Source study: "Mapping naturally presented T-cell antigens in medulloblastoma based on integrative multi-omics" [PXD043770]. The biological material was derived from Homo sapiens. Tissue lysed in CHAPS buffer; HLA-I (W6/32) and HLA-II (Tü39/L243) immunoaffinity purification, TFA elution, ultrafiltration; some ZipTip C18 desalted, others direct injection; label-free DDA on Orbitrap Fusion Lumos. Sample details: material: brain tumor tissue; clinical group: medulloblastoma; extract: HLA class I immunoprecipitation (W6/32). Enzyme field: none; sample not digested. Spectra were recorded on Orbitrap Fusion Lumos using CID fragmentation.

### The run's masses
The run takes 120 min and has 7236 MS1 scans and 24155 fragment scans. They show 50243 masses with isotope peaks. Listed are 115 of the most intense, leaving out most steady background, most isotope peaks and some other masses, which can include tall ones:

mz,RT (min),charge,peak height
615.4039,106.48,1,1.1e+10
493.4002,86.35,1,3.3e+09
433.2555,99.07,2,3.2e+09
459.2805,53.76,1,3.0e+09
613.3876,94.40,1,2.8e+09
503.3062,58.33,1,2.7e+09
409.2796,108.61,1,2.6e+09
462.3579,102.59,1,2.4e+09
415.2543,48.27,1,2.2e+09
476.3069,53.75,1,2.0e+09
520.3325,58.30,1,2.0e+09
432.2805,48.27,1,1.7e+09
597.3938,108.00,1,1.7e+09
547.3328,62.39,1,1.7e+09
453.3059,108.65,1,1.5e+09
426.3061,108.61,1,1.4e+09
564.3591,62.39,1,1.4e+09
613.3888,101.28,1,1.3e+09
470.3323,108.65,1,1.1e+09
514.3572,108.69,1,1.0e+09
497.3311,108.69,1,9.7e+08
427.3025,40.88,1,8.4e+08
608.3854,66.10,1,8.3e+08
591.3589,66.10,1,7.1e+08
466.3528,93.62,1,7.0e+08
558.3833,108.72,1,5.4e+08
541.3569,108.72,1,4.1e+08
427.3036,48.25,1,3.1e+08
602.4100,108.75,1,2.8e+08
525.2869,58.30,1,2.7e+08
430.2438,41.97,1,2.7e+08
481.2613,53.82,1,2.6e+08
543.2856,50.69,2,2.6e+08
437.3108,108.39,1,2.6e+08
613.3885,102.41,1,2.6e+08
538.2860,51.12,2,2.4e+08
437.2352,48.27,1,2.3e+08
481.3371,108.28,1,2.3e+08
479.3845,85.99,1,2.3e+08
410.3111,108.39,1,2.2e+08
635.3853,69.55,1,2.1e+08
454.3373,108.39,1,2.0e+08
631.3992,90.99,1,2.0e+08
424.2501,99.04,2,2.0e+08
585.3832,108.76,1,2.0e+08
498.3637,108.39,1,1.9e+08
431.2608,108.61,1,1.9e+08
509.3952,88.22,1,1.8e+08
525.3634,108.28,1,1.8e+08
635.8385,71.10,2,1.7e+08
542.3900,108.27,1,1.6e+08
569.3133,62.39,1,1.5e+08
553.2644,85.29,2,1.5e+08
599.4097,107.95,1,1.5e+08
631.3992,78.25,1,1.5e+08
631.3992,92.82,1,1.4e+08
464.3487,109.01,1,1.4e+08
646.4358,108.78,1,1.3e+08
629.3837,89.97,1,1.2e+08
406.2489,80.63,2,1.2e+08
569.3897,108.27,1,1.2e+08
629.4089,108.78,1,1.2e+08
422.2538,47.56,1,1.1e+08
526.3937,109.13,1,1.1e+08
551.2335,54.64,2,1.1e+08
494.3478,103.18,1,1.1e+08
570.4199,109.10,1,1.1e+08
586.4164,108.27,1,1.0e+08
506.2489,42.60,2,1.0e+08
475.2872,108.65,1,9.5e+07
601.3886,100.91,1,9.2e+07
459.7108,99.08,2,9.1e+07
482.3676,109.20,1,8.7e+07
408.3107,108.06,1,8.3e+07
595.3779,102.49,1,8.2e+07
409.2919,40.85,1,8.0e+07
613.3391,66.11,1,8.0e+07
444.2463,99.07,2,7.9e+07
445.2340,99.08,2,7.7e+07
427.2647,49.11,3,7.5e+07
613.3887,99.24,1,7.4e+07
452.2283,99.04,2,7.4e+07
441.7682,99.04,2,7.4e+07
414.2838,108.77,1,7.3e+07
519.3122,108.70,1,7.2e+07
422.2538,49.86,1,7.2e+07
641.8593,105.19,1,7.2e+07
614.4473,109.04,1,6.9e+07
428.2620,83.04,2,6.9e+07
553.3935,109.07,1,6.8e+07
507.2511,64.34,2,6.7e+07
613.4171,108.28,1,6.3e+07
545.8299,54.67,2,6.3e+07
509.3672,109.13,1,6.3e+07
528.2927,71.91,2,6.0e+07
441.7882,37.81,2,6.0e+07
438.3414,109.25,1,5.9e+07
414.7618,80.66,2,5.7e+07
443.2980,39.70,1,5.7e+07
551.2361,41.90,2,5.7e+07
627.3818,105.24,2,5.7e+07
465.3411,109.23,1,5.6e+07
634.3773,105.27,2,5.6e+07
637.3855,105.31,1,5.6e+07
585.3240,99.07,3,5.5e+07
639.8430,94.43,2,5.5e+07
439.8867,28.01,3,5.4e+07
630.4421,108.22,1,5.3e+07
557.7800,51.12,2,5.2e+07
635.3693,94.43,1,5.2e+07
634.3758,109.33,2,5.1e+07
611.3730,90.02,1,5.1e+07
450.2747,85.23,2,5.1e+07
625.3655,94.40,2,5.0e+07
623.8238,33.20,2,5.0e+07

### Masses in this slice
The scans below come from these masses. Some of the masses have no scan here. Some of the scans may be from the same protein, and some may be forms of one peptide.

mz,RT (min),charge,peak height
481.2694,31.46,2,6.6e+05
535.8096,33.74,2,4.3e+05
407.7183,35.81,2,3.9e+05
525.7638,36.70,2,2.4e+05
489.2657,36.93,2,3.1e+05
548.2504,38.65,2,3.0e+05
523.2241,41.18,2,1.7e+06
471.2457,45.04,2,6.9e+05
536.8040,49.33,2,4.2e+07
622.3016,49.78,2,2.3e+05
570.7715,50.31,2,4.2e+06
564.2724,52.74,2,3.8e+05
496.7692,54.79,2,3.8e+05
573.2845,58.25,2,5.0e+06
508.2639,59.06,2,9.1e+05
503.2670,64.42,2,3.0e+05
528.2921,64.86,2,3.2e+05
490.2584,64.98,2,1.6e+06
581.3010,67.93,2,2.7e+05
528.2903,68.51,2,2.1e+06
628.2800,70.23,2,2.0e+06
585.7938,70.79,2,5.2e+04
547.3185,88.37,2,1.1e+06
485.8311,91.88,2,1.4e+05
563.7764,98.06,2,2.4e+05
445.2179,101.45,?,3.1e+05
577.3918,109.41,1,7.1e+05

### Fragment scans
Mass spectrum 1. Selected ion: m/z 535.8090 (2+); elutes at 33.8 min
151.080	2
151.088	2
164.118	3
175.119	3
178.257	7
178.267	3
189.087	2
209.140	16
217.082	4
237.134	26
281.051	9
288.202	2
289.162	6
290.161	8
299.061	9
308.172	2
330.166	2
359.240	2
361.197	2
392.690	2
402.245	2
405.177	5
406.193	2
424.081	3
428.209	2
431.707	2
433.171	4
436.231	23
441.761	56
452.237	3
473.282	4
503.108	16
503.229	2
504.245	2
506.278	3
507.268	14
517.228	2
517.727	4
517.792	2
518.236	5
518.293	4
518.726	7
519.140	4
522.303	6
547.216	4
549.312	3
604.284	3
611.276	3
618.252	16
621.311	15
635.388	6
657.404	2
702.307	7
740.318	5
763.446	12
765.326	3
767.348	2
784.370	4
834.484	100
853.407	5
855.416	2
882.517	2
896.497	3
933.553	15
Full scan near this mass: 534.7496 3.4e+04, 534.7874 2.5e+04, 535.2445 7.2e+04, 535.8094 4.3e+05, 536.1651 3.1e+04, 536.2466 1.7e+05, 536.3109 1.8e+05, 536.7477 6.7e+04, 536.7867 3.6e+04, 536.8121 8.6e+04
Assignment: HVAQIYAIR
P(correct): 0.99
Lower-ranked matches: nothing close
Annotated peaks: 175.119: y1 | 209.140: a2 | 237.134: b2 | 288.202: y2 | 290.161: b3-H2O | 308.172: b3 | 359.240: y3 | 436.231: b4 | 522.303: y4 | 549.312: b5 | 635.388: y5 | 763.446: y6 | 834.484: y7 | 896.497: b8 | 933.553: y8
Further peaks fit a co-eluting peptide: ESAYNAFNR (2+), giving 217.082: b2 | 289.162: y2 | 507.268: y4 | 621.311: y5 | 784.370: y6 | 855.416: y7

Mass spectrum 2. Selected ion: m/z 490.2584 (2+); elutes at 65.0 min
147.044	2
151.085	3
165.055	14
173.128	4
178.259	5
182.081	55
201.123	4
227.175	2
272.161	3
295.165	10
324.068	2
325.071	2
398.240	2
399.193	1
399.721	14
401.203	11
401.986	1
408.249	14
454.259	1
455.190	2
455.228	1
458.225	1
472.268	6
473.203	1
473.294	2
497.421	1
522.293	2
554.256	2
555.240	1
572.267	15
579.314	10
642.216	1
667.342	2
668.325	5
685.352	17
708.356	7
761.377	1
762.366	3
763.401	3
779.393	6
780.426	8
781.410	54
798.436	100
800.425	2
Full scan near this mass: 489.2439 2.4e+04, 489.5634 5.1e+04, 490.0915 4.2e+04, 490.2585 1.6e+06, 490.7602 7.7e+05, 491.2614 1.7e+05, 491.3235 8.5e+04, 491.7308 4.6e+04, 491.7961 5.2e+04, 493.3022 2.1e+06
Assignment: SLAEGNLLY
P(correct): 0.99
Lower-ranked matches: nothing close
Annotated peaks: 173.128: a2 | 182.081: y1 | 201.123: b2 | 227.175: int LL | 272.161: b3 | 295.165: y2 | 398.240: int GNLL | 401.203: b4 | 408.249: y3 | 458.225: b5 | 522.293: y4 | 554.256: b6-H2O | 555.240: b6-NH3 | 572.267: b6 | 579.314: y5 | 667.342: b7-H2O | 668.325: b7-NH3 | 685.352: b7 | 708.356: y6 | 761.377: y7-H2O | 762.366: y7-NH3 | 779.393: y7 | 780.426: b8-H2O | 781.410: b8-NH3 | 798.436: b8

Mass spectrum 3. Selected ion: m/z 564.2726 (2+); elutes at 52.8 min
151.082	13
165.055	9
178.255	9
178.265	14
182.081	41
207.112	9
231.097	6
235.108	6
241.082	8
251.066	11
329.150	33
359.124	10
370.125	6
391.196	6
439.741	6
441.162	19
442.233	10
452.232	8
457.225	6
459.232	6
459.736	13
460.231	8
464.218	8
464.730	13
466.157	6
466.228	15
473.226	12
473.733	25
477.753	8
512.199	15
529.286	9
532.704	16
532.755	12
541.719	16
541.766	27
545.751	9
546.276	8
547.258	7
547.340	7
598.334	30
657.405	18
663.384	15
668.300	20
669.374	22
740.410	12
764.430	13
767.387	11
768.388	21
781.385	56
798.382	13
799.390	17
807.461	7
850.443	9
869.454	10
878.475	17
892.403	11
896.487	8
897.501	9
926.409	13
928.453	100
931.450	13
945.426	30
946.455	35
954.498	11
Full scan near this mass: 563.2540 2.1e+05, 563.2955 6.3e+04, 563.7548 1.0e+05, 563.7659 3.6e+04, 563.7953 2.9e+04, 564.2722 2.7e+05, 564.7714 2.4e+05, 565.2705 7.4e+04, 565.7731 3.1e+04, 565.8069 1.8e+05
Assignment: EEEAARLFY
P(correct): 0.99
Lower-ranked matches: nothing close
Annotated peaks: 182.081: y1 | 231.097: a2 | 241.082: b2-H2O | 329.150: y2 | 370.125: b3-H2O | 391.196: b7-H2O^2 | 441.162: b4-H2O | 442.233: y3 | 464.730: b8-H2O^2 | 473.733: b8^2 | 512.199: b5-H2O | 598.334: y4 | 668.300: b6-H2O | 669.374: y5 | 740.410: y6 | 781.385: b7-H2O | 799.390: b7 | 869.454: y7 | 928.453: b8-H2O | 946.455: b8

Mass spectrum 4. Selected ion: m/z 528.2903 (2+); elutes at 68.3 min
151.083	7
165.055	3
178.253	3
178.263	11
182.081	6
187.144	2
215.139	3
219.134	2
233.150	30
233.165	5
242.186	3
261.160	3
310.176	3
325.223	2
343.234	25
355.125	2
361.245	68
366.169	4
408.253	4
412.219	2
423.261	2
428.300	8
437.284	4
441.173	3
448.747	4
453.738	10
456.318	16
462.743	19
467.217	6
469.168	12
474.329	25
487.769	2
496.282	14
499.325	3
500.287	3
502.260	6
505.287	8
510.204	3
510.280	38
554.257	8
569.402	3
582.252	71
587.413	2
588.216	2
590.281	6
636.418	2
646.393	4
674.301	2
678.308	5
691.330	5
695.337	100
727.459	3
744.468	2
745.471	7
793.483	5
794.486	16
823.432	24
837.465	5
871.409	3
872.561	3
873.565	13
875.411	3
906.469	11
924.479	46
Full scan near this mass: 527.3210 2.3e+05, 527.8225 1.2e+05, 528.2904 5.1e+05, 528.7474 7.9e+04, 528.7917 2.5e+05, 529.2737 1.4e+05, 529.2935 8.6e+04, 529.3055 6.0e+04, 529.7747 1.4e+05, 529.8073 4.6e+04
Assignment: [Gln->pyro-Glu]-QENNLLKTL
P(correct): 0.99
Lower-ranked matches: nothing close
Annotated peaks: 215.139: y2-H2O | 233.150: y2 | 242.186: int LK | 343.234: y3-H2O | 355.125: b3 | 361.245: y3 | 408.253: y7^2 | 412.219: b7^2 | 441.173: a4 | 453.738: b8-H2O^2 | 456.318: y4-H2O | 462.743: b8^2 | 469.168: b4 | 474.329: y4 | 554.257: a5 | 569.402: y5-H2O | 582.252: b5 | 587.413: y5 | 678.308: b6-NH3 | 695.337: b6 | 823.432: b7 | 906.469: b8-H2O | 924.479: b8
Further peaks fit a co-eluting peptide: LFGTVILKY (2+), giving 182.081: y1 | 261.160: b2 | 310.176: y2 | 423.261: y3 | 744.468: b7 | 793.483: y7 | 872.561: b8

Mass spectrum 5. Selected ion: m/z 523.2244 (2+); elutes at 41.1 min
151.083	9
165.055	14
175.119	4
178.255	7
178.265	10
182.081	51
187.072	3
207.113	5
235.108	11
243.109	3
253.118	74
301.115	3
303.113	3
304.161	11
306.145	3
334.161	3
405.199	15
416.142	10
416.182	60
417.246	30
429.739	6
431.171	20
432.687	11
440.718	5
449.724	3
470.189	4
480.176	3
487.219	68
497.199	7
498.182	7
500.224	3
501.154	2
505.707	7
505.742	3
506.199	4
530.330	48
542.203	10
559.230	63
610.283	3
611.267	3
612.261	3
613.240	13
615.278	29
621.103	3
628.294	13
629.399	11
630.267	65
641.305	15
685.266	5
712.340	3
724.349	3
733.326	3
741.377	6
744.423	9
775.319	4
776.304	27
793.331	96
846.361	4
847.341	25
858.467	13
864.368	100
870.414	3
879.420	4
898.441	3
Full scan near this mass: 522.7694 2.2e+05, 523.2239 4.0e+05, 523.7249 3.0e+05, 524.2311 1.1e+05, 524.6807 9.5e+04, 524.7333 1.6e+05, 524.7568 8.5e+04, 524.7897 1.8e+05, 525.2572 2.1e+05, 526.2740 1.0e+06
Assignment: GMNQQAYAY
P(correct): 0.99
Lower-ranked matches: nothing close
Annotated peaks: 182.081: y1 | 235.108: y2-H2O | 243.109: int NQ | 253.118: y2 | 303.113: b3 | 306.145: int AYA | 416.182: y3 | 431.171: b4 | 487.219: y4 | 542.203: b5-NH3 | 559.230: b5 | 612.261: b6-H2O | 613.240: b6-NH3 | 615.278: y5 | 630.267: b6 | 775.319: b7-H2O | 776.304: b7-NH3 | 793.331: b7 | 846.361: b8-H2O | 847.341: b8-NH3 | 864.368: b8
Further peaks fit a co-eluting peptide: DANDVILER (2+), giving 175.119: y1 | 187.072: b2 | 301.115: b3 | 304.161: y2 | 416.142: b4 | 417.246: y3 | 530.330: y4 | 628.294: b6 | 629.399: y5 | 741.377: b7 | 744.423: y6 | 858.467: y7

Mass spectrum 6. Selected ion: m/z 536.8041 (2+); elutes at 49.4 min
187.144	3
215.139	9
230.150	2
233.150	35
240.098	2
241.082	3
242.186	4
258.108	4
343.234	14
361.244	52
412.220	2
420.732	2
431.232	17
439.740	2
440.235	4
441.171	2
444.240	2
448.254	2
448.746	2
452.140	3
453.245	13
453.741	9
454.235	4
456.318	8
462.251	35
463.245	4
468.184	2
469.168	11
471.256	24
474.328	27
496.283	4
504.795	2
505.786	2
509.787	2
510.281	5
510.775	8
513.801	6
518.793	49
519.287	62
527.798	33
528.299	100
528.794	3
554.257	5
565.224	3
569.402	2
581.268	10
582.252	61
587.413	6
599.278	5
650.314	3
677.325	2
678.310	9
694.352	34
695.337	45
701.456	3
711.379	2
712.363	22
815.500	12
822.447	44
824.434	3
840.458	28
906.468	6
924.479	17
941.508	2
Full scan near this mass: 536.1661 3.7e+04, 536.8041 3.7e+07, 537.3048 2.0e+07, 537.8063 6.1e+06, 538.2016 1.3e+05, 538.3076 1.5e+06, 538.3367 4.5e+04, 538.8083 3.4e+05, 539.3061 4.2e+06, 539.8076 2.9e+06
Relative to scan 4, this peptide measures about 17.03 Da heavier. Shared peaks include scan 4's y2, y3, y4 and y5. Shifted by that mass, divided by the ion's charge: scan 4's b5 to 599.278, b6 to 712.363, b7 to 840.458, b7^2 to 420.732, b8 to 941.508.
Assignment: QENNLLKTL
P(correct): 0.99
Lower-ranked matches: nothing close
Annotated peaks: 215.139: y2-H2O | 230.150: int KT | 233.150: y2 | 240.098: b2-H2O | 241.082: b2-NH3 | 242.186: int LK | 258.108: b2 | 343.234: y3-H2O | 361.244: y3 | 412.220: b7-NH3^2 | 420.732: b7^2 | 456.318: y4-H2O | 462.251: b8-H2O^2 | 468.184: b4-H2O | 469.168: b4-NH3 | 471.256: b8^2 | 474.328: y4 | 527.798: parent-H2O^2 | 569.402: y5-H2O | 581.268: b5-H2O | 582.252: b5-NH3 | 587.413: y5 | 599.278: b5 | 694.352: b6-H2O | 695.337: b6-NH3 | 701.456: y6 | 712.363: b6 | 815.500: y7 | 822.447: b7-H2O | 840.458: b7 | 924.479: b8-NH3 | 941.508: b8

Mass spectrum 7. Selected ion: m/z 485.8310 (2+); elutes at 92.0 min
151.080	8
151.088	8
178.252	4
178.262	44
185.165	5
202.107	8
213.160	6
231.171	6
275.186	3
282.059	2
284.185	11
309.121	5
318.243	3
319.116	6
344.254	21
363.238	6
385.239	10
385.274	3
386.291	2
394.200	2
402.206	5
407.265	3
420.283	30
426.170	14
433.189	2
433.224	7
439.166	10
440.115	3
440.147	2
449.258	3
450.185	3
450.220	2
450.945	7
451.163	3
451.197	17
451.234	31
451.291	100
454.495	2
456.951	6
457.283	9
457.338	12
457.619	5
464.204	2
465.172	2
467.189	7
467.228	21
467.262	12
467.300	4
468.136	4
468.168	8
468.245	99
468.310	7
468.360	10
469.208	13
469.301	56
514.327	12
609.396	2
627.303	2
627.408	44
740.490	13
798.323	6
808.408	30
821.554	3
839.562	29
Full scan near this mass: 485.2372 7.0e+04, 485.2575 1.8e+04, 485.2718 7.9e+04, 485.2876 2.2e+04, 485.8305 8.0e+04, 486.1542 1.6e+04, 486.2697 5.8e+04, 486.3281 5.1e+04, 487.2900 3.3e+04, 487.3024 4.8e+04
Assignment: IVTTVLLVL
P(correct): 0.75
Lower-ranked matches: LISSLLIVL, 0.15
Annotated peaks for the first candidate: 185.165: a2 | 213.160: b2 | 231.171: y2 | 344.254: y3 | 457.338: y4 | 514.327: b5 | 609.396: b6-H2O | 627.408: b6 | 740.490: b7 | 821.554: b8-H2O | 839.562: b8

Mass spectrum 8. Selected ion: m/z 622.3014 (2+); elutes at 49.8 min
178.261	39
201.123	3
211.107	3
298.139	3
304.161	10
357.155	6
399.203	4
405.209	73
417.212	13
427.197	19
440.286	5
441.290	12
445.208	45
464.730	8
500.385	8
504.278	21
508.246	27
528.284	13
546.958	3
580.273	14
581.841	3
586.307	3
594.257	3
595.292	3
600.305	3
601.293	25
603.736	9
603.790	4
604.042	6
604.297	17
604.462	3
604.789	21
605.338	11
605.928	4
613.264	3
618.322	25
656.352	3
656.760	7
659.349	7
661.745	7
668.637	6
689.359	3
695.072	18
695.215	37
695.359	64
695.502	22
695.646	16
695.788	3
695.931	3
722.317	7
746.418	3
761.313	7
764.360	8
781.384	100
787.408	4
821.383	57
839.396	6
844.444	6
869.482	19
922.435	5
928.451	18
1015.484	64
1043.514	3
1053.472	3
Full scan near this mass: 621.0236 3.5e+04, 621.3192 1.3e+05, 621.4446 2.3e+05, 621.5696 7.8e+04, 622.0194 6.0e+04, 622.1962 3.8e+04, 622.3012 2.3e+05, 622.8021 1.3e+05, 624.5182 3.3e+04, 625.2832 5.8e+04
Assignment: EVSFYNVTER
P(correct): 0.99
Lower-ranked matches: nothing close
Annotated peaks: 201.123: a2 | 211.107: b2-H2O | 298.139: b3-H2O | 304.161: y2 | 405.209: y3 | 445.208: b4-H2O | 464.730: y7^2 | 504.278: y4 | 508.246: y8^2 | 600.305: y5-H2O | 601.293: y5-NH3 | 618.322: y5 | 722.317: b6-H2O | 764.360: y6-NH3 | 781.384: y6 | 821.383: b7-H2O | 839.396: b7 | 922.435: b8-H2O | 928.451: y7 | 1015.484: y8

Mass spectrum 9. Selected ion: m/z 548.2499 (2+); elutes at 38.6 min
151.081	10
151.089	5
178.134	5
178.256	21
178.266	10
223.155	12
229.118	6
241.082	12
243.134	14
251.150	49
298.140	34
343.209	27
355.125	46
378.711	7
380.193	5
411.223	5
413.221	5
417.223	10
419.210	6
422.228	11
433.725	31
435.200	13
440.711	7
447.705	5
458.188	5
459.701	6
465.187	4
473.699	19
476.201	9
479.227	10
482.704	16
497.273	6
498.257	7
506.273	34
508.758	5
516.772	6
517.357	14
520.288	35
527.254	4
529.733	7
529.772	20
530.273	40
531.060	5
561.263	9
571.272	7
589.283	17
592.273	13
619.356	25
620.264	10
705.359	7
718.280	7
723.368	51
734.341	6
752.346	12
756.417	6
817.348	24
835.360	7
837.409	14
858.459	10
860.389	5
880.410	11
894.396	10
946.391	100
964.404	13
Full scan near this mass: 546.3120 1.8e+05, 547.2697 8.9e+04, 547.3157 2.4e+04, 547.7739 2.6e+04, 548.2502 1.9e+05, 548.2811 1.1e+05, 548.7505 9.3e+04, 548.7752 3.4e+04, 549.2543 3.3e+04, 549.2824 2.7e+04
Assignment: EENPEHVEI
P(correct): 0.99
Lower-ranked matches: nothing close
Annotated peaks: 241.082: b2-H2O | 243.134: y2-H2O | 355.125: b3-H2O | 419.210: y7^2 | 473.699: b8-H2O^2 | 482.704: b8^2 | 497.273: y4 | 592.273: int PEHVE | 705.359: y6-H2O | 718.280: b6-H2O | 723.368: y6 | 817.348: b7-H2O | 835.360: b7 | 837.409: y7 | 946.391: b8-H2O | 964.404: b8

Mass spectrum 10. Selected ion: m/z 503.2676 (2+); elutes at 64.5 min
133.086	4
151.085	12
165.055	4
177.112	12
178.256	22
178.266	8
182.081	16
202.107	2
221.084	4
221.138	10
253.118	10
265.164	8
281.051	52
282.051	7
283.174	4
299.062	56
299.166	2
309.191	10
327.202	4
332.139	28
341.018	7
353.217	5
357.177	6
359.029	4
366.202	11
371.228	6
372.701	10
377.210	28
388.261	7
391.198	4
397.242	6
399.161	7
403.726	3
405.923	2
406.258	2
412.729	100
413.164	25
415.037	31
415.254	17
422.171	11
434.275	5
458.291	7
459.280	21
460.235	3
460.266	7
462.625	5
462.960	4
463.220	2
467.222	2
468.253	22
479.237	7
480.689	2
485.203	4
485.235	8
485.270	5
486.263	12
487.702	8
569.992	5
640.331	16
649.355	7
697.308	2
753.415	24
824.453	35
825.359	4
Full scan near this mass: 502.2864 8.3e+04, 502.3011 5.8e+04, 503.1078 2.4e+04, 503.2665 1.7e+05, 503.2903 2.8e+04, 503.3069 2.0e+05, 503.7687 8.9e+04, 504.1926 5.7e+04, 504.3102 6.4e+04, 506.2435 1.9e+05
Assignment: QEVPSVLAY
P(correct): 0.95
Lower-ranked matches: nothing close
Annotated peaks: 182.081: y1 | 253.118: y2 | 357.177: b3 | 366.202: y3 | 640.331: b6 | 649.355: y6 | 753.415: b7 | 824.453: b8

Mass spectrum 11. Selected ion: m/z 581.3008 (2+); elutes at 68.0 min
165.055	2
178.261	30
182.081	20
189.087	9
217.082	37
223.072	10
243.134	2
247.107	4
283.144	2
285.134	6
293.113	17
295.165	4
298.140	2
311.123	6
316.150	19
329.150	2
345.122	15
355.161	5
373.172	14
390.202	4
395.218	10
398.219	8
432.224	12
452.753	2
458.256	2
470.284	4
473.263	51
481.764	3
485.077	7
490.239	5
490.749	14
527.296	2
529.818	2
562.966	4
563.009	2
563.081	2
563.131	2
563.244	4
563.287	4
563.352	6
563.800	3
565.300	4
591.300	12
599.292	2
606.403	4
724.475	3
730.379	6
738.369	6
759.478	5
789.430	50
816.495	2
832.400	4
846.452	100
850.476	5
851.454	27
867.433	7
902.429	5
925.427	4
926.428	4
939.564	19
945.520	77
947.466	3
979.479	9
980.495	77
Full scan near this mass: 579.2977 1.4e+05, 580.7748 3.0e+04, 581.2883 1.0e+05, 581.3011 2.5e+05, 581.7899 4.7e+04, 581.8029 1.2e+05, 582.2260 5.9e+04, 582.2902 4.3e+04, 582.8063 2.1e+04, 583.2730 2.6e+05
Assignment: SEVGPIFHLY
P(correct): 0.99
Lower-ranked matches: nothing close
Annotated peaks: 182.081: y1 | 189.087: a2 | 217.082: b2 | 285.134: int FH | 295.165: y2 | 298.140: b3-H2O | 316.150: b3 | 355.161: b4-H2O | 373.172: b4 | 395.218: y6^2 | 398.219: int IFH | 432.224: y3 | 473.263: y8^2 | 565.300: b6-H2O | 730.379: b7 | 789.430: y6 | 846.452: y7 | 867.433: b8 | 945.520: y8

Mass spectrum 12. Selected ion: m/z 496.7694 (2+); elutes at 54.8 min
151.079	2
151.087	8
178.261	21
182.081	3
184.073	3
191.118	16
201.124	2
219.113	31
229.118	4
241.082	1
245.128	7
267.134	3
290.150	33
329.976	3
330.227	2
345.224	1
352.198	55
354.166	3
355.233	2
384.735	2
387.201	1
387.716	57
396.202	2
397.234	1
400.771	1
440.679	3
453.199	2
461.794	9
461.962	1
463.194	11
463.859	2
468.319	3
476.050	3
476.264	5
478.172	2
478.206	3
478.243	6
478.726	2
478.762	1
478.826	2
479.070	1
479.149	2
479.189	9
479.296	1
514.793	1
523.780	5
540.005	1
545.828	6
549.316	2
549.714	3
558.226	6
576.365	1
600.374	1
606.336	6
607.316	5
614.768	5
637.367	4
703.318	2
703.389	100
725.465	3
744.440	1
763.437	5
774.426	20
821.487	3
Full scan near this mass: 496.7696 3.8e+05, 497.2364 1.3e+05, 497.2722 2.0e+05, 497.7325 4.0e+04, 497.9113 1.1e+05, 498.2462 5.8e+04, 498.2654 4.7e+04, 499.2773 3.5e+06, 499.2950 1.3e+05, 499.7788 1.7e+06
Assignment: FAAPGGFLGR
P(correct): 0.99
Lower-ranked matches: nothing close
Annotated peaks: 191.118: a2 | 219.113: b2 | 290.150: b3 | 345.224: y3 | 352.198: y7^2 | 387.201: b4 | 387.716: y8^2 | 549.316: y5 | 606.336: y6 | 703.389: y7 | 774.426: y8

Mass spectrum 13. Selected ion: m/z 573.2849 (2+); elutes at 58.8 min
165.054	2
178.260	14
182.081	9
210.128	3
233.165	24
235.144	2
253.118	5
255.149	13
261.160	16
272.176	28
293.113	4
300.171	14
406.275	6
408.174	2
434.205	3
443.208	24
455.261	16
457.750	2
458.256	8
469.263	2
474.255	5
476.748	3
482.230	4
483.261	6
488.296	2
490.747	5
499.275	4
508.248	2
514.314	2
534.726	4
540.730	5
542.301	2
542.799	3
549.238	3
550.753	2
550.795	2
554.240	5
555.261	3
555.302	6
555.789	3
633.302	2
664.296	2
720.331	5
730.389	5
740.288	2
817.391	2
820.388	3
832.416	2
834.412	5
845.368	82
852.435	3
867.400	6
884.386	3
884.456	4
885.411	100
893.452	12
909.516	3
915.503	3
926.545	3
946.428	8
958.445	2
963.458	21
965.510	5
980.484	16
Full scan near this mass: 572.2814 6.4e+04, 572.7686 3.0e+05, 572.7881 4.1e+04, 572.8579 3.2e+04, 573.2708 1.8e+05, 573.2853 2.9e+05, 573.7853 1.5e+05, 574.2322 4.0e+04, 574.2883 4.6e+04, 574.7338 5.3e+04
Assignment: FLPRTDYSF
P(correct): 0.99
Lower-ranked matches: nothing close
Annotated peaks: 233.165: a2 | 253.118: y2 | 261.160: b2 | 434.205: y7-H2O^2 | 443.208: y7^2 | 482.230: b8-NH3^2 | 490.747: b8^2 | 514.314: b4 | 633.302: int PRTDY | 720.331: int PRTDYS | 730.389: b6 | 867.400: y7-H2O | 885.411: y7 | 893.452: b7 | 963.458: b8-NH3 | 980.484: b8

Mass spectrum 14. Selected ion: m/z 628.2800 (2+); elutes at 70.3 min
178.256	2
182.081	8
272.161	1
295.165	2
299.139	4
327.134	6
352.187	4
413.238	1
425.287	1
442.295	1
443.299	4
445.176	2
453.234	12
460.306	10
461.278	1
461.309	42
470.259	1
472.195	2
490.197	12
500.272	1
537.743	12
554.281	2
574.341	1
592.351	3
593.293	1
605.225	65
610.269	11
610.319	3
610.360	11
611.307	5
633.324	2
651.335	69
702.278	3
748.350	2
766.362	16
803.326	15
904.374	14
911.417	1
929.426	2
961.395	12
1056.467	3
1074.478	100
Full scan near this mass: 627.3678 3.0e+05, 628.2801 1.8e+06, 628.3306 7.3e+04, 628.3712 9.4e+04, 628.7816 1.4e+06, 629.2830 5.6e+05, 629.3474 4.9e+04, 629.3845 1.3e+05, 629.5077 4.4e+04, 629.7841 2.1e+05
Assignment: YYYDPTTGLY
P(correct): 0.99
Lower-ranked matches: nothing close
Annotated peaks: 182.081: y1 | 272.161: int TGL | 295.165: y2 | 299.139: a2 | 327.134: b2 | 352.187: y3 | 453.234: y4 | 470.259: int PTTGL | 490.197: b3 | 554.281: y5 | 605.225: b4 | 633.324: y6-H2O | 651.335: y6 | 702.278: b5 | 748.350: y7-H2O | 766.362: y7 | 803.326: b6 | 904.374: b7 | 911.417: y8-H2O | 929.426: y8 | 961.395: b8 | 1056.467: b9-H2O | 1074.478: b9

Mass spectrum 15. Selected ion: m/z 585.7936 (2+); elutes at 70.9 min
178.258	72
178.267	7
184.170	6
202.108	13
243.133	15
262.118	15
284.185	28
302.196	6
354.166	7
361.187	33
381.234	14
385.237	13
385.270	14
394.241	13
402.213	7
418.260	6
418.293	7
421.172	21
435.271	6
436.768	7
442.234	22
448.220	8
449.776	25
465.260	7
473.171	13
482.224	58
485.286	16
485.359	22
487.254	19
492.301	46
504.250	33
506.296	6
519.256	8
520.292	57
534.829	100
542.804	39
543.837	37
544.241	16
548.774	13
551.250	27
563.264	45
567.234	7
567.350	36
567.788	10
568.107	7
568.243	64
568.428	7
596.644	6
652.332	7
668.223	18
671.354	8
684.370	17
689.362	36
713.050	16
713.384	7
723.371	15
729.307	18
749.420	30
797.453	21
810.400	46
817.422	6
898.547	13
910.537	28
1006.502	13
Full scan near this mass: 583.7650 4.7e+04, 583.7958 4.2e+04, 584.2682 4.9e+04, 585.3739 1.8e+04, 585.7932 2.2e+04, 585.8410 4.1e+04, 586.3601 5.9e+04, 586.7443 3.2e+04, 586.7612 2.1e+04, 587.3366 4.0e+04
Assignment: NFVSAGIQTSF
P(correct): 0.99
Lower-ranked matches: nothing close
Annotated peaks: 262.118: b2 | 354.166: y3 | 361.187: b3 | 448.220: b4 | 482.224: y4 | 519.256: b5 | 652.332: y6 | 671.354: b7-H2O | 689.362: b7 | 723.371: y7 | 810.400: y8 | 817.422: b8

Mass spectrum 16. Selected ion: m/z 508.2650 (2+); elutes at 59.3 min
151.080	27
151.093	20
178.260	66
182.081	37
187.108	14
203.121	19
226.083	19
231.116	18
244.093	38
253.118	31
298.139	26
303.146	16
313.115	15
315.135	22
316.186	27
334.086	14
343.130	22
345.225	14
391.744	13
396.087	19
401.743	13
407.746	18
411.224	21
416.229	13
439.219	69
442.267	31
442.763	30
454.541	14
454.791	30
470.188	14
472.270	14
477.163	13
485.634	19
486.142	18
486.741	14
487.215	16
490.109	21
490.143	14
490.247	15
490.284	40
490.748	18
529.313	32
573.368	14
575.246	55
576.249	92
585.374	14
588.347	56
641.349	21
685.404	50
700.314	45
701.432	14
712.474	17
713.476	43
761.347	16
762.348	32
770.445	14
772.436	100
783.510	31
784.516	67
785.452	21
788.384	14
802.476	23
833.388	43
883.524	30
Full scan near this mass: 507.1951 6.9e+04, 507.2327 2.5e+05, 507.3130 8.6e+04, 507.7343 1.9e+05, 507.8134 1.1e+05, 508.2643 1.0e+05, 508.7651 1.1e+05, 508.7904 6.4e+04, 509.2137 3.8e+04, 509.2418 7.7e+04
Assignment: NESGVLLHF
P(correct): 0.99
Lower-ranked matches: nothing close
Annotated peaks: 226.083: b2-H2O | 244.093: b2 | 303.146: y2 | 313.115: b3-H2O | 416.229: y3 | 470.188: b5-NH3 | 487.215: b5 | 529.313: y4 | 685.404: y6 | 772.436: y7

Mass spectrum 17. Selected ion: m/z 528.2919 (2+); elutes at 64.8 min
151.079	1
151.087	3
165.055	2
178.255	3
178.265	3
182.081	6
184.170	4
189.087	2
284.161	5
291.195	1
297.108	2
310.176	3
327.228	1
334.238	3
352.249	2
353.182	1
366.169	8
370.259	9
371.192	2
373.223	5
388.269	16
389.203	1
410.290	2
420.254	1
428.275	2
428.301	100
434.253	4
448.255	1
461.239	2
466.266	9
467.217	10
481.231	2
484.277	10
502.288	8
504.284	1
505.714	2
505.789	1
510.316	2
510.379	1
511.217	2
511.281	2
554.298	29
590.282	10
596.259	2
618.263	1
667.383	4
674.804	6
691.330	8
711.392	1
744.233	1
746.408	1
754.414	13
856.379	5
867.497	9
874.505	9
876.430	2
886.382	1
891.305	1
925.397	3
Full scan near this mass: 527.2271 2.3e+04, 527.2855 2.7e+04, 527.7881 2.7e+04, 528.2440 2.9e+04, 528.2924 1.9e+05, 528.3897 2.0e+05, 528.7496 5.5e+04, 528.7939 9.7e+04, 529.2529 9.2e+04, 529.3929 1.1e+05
Assignment: STISLPFKY
P(correct): 0.99
Lower-ranked matches: nothing close
Annotated peaks: 182.081: y1 | 189.087: b2 | 284.161: b3-H2O | 310.176: y2 | 371.192: b4-H2O | 373.223: int PFK | 389.203: b4 | 434.253: y7^2 | 484.277: b5-H2O | 502.288: b5 | 554.298: y4 | 667.383: y5 | 746.408: b7 | 754.414: y6 | 867.497: y7 | 874.505: b8
Further peaks fit a co-eluting peptide: AEIFETSM[Oxidation]L (2+), giving 366.169: y3 | 461.239: b4 | 467.217: y4 | 590.282: b5 | 596.259: y5 | 691.330: b6 | 925.397: b8

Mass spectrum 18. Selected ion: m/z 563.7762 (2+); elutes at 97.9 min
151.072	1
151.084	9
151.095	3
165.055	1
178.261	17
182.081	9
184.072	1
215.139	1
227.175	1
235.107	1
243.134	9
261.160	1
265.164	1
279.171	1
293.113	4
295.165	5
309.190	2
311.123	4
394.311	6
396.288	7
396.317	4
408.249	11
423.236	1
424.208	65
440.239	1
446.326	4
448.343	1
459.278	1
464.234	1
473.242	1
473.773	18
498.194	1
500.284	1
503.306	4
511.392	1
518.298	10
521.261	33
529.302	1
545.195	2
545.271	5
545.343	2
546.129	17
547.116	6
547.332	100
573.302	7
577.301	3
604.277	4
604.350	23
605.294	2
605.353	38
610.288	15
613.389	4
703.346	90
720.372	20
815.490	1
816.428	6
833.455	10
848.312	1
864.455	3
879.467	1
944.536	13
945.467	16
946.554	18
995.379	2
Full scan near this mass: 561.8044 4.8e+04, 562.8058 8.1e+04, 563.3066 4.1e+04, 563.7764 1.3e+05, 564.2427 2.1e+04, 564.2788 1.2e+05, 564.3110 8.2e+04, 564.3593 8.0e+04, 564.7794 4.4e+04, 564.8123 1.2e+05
Assignment: DFPPFVLEY
P(correct): 0.99
Lower-ranked matches: nothing close
Annotated peaks: 182.081: y1 | 235.107: a2 | 293.113: y2-H2O | 311.123: y2 | 424.208: y3 | 604.277: b5 | 703.346: b6 | 816.428: b7 | 864.455: y7 | 945.467: b8

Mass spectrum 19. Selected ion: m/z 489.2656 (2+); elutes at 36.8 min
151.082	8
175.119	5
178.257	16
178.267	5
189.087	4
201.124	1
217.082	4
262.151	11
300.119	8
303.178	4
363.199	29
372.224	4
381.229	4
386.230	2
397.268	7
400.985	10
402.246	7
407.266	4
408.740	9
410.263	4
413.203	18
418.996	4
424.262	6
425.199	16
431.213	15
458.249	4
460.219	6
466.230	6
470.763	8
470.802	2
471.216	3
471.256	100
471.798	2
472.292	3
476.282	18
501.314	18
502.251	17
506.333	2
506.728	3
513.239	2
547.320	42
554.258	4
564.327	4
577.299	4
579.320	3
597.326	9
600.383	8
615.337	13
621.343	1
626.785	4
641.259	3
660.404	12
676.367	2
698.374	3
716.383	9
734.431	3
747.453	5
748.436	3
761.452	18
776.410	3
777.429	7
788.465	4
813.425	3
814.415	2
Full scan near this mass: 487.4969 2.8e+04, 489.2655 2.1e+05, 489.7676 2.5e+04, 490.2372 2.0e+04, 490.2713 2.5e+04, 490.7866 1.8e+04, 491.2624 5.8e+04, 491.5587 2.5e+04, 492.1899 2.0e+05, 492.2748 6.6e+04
Assignment: DTTLAITSR
P(correct): 0.99
Lower-ranked matches: nothing close
Annotated peaks: 175.119: y1 | 189.087: a2 | 217.082: b2 | 262.151: y2 | 300.119: b3-H2O | 363.199: y3 | 372.224: y7-H2O^2 | 381.229: y7^2 | 413.203: b4-H2O | 431.213: b4 | 476.282: y4 | 502.251: b5 | 547.320: y5 | 597.326: b6-H2O | 615.337: b6 | 660.404: y6 | 698.374: b7-H2O | 716.383: b7 | 761.452: y7

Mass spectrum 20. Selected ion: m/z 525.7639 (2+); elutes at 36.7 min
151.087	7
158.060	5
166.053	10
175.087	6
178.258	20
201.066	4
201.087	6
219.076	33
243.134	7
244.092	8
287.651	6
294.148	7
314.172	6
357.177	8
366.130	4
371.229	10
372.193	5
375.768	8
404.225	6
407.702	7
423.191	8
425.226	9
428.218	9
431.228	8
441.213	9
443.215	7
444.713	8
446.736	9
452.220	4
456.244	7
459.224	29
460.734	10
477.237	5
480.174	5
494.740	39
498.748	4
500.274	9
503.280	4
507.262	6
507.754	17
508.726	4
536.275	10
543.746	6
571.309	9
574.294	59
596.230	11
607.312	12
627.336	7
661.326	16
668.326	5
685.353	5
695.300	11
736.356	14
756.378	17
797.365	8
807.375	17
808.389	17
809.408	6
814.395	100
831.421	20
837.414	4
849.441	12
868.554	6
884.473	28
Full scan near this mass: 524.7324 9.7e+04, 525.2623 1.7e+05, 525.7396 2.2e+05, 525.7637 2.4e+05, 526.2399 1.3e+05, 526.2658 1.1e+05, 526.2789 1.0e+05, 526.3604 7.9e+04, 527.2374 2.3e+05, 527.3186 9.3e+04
Assignment: ELFSPGGSTR
P(correct): 0.90
Lower-ranked matches: nothing close
Annotated peaks: 243.134: b2 | 287.651: y6^2 | 372.193: b3-H2O | 459.224: b4-H2O | 477.237: b4 | 574.294: b5 | 661.326: y7 | 808.389: y8
Further peaks fit a co-eluting peptide: AEIEALEKM[Oxidation] (2+), giving 166.053: y1 | 201.087: b2 | 294.148: y2 | 314.172: b3 | 423.191: y3 | 443.215: b4 | 536.275: y4 | 607.312: y5 | 627.336: b6 | 736.356: y6 | 756.378: b7 | 849.441: y7 | 884.473: b8

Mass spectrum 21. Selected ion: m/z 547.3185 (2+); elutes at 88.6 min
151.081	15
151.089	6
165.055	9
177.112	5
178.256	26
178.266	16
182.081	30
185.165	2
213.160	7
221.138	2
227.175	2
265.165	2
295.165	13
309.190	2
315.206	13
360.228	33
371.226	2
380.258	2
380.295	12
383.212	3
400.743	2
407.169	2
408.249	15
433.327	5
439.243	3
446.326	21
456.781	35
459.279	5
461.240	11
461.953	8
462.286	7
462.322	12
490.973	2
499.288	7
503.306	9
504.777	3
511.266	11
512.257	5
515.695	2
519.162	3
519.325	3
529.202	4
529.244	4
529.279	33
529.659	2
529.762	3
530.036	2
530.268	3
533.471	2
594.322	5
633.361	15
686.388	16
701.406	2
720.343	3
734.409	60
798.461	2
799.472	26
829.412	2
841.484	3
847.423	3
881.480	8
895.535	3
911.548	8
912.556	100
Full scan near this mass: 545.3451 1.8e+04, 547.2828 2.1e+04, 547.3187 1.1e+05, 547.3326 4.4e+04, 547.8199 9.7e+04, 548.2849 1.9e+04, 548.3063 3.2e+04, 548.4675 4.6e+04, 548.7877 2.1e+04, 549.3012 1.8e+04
Assignment: VLFPTQILY
P(correct): 0.99
Lower-ranked matches: nothing close
Annotated peaks: 182.081: y1 | 185.165: a2 | 213.160: b2 | 227.175: int IL | 295.165: y2 | 360.228: b3 | 408.249: y3 | 686.388: b6 | 734.409: y6 | 799.472: b7 | 881.480: y7 | 895.535: b8-NH3 | 912.556: b8

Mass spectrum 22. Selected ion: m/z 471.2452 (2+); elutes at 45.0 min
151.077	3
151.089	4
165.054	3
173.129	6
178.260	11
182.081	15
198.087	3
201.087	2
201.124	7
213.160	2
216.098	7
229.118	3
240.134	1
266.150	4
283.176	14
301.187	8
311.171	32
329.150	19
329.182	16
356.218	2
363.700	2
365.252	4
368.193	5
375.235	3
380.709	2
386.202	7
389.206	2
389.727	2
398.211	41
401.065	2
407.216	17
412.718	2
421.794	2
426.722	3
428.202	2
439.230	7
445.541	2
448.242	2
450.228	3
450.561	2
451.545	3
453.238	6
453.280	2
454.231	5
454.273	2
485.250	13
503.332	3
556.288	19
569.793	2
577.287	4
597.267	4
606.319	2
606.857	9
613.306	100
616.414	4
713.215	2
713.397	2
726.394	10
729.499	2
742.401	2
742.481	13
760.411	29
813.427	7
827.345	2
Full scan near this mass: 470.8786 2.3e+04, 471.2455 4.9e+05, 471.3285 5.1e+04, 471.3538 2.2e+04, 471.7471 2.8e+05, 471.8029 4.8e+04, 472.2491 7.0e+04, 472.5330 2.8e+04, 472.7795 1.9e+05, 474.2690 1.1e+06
Assignment: GASLGARFY
P(correct): 0.99
Lower-ranked matches: nothing close
Annotated peaks: 173.129: int SL-CO | 182.081: y1 | 198.087: b3-H2O | 201.124: int SL | 216.098: b3 | 301.187: a4 | 311.171: b4-H2O | 329.150: y2 | 329.182: b4 | 363.700: y6^2 | 368.193: b5-H2O | 380.709: b8^2 | 386.202: b5 | 398.211: y7-H2O^2 | 407.216: y7^2 | 439.230: b6-H2O | 485.250: y3 | 556.288: y4 | 613.306: y5 | 726.394: y6 | 742.401: b8-H2O | 760.411: b8 | 813.427: y7

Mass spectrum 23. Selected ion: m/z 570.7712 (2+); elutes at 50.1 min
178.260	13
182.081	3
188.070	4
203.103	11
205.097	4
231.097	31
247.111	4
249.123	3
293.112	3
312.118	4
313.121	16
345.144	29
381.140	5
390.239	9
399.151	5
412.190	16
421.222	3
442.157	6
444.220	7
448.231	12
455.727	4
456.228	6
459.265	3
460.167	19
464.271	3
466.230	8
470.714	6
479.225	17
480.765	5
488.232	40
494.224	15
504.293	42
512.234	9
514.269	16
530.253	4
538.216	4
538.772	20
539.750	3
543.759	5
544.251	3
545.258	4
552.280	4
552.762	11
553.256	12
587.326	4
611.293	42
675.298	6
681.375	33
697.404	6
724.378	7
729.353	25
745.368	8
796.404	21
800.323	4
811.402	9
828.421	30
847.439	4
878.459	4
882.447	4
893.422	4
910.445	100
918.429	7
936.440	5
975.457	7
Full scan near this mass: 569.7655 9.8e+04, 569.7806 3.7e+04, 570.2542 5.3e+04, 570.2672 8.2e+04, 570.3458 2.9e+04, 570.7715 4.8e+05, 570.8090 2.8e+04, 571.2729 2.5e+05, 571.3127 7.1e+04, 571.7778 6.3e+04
Assignment: TENDIRVM[Oxidation]F
P(correct): 0.99
Lower-ranked matches: nothing close
Annotated peaks: 203.103: a2 | 231.097: b2 | 247.111: int VM[Oxidation] | 249.123: y2-CH4SO | 313.121: y2 | 345.144: b3 | 412.190: y3 | 442.157: b4-H2O | 455.727: y7^2 | 460.167: b4 | 479.225: b8-H2O^2 | 488.232: b8^2 | 504.293: y4-CH4SO | 538.772: parent-CH4SO^2 | 681.375: y5 | 729.353: b6 | 796.404: y6 | 811.402: b7-NH3 | 828.421: b7 | 893.422: y7-NH3 | 910.445: y7 | 975.457: b8

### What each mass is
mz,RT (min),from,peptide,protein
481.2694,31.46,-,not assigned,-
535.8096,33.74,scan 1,HVAQIYAIR,RPS16
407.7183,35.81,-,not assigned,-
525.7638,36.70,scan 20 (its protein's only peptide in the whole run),ELFSPGGSTR,PTCH2 (rests on one peptide)
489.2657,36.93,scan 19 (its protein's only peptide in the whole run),DTTLAITSR,TIMM8B (rests on one peptide)
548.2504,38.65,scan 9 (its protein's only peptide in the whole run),EENPEHVEI,MPHOSPH10 (rests on one peptide)
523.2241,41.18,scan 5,GMNQQAYAY,DDX5
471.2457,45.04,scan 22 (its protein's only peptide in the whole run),GASLGARFY,NDUFA4L2 (rests on one peptide)
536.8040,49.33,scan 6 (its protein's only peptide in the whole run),QENNLLKTL,TSC22D1 (rests on one peptide)
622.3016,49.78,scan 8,EVSFYNVTER,TRIM27
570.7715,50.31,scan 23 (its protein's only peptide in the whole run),TENDIRVM[Oxidation]F,CELF1 (rests on one peptide)
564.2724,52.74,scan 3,EEEAARLFY,TRIB2
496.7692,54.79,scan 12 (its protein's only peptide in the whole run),FAAPGGFLGR,SHC2 (rests on one peptide)
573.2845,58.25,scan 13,FLPRTDYSF,HLA-DPA1
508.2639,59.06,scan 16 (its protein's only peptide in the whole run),NESGVLLHF,LRRK2 (rests on one peptide)
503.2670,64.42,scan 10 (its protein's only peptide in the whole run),QEVPSVLAY,PAQR7 (rests on one peptide)
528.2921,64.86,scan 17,STISLPFKY,ZNF844
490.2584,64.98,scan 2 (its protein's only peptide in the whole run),SLAEGNLLY,VPS37B (rests on one peptide)
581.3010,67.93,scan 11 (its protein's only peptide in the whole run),SEVGPIFHLY,FGD5 (rests on one peptide)
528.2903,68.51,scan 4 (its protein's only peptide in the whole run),[Gln->pyro-Glu]-QENNLLKTL,TSC22D1 (rests on one peptide)
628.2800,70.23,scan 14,YYYDPTTGLY,RBM5
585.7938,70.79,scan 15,NFVSAGIQTSF,DDX5
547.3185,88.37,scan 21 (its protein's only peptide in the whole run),VLFPTQILY,CERS4 (rests on one peptide)
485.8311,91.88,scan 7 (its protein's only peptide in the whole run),IVTTVLLVL (uncertain),"TM4SF18, if the peptide is right (rests on one peptide)"
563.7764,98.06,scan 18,DFPPFVLEY,GDAP2
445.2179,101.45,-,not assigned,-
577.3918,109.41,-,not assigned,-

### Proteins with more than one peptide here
- Scans 5 and 15: 2 peptides of Probable ATP-dependent RNA helicase DDX5 (DDX5, P17844). These scans cover residues 548-558 and 587-595 of its 614 residues.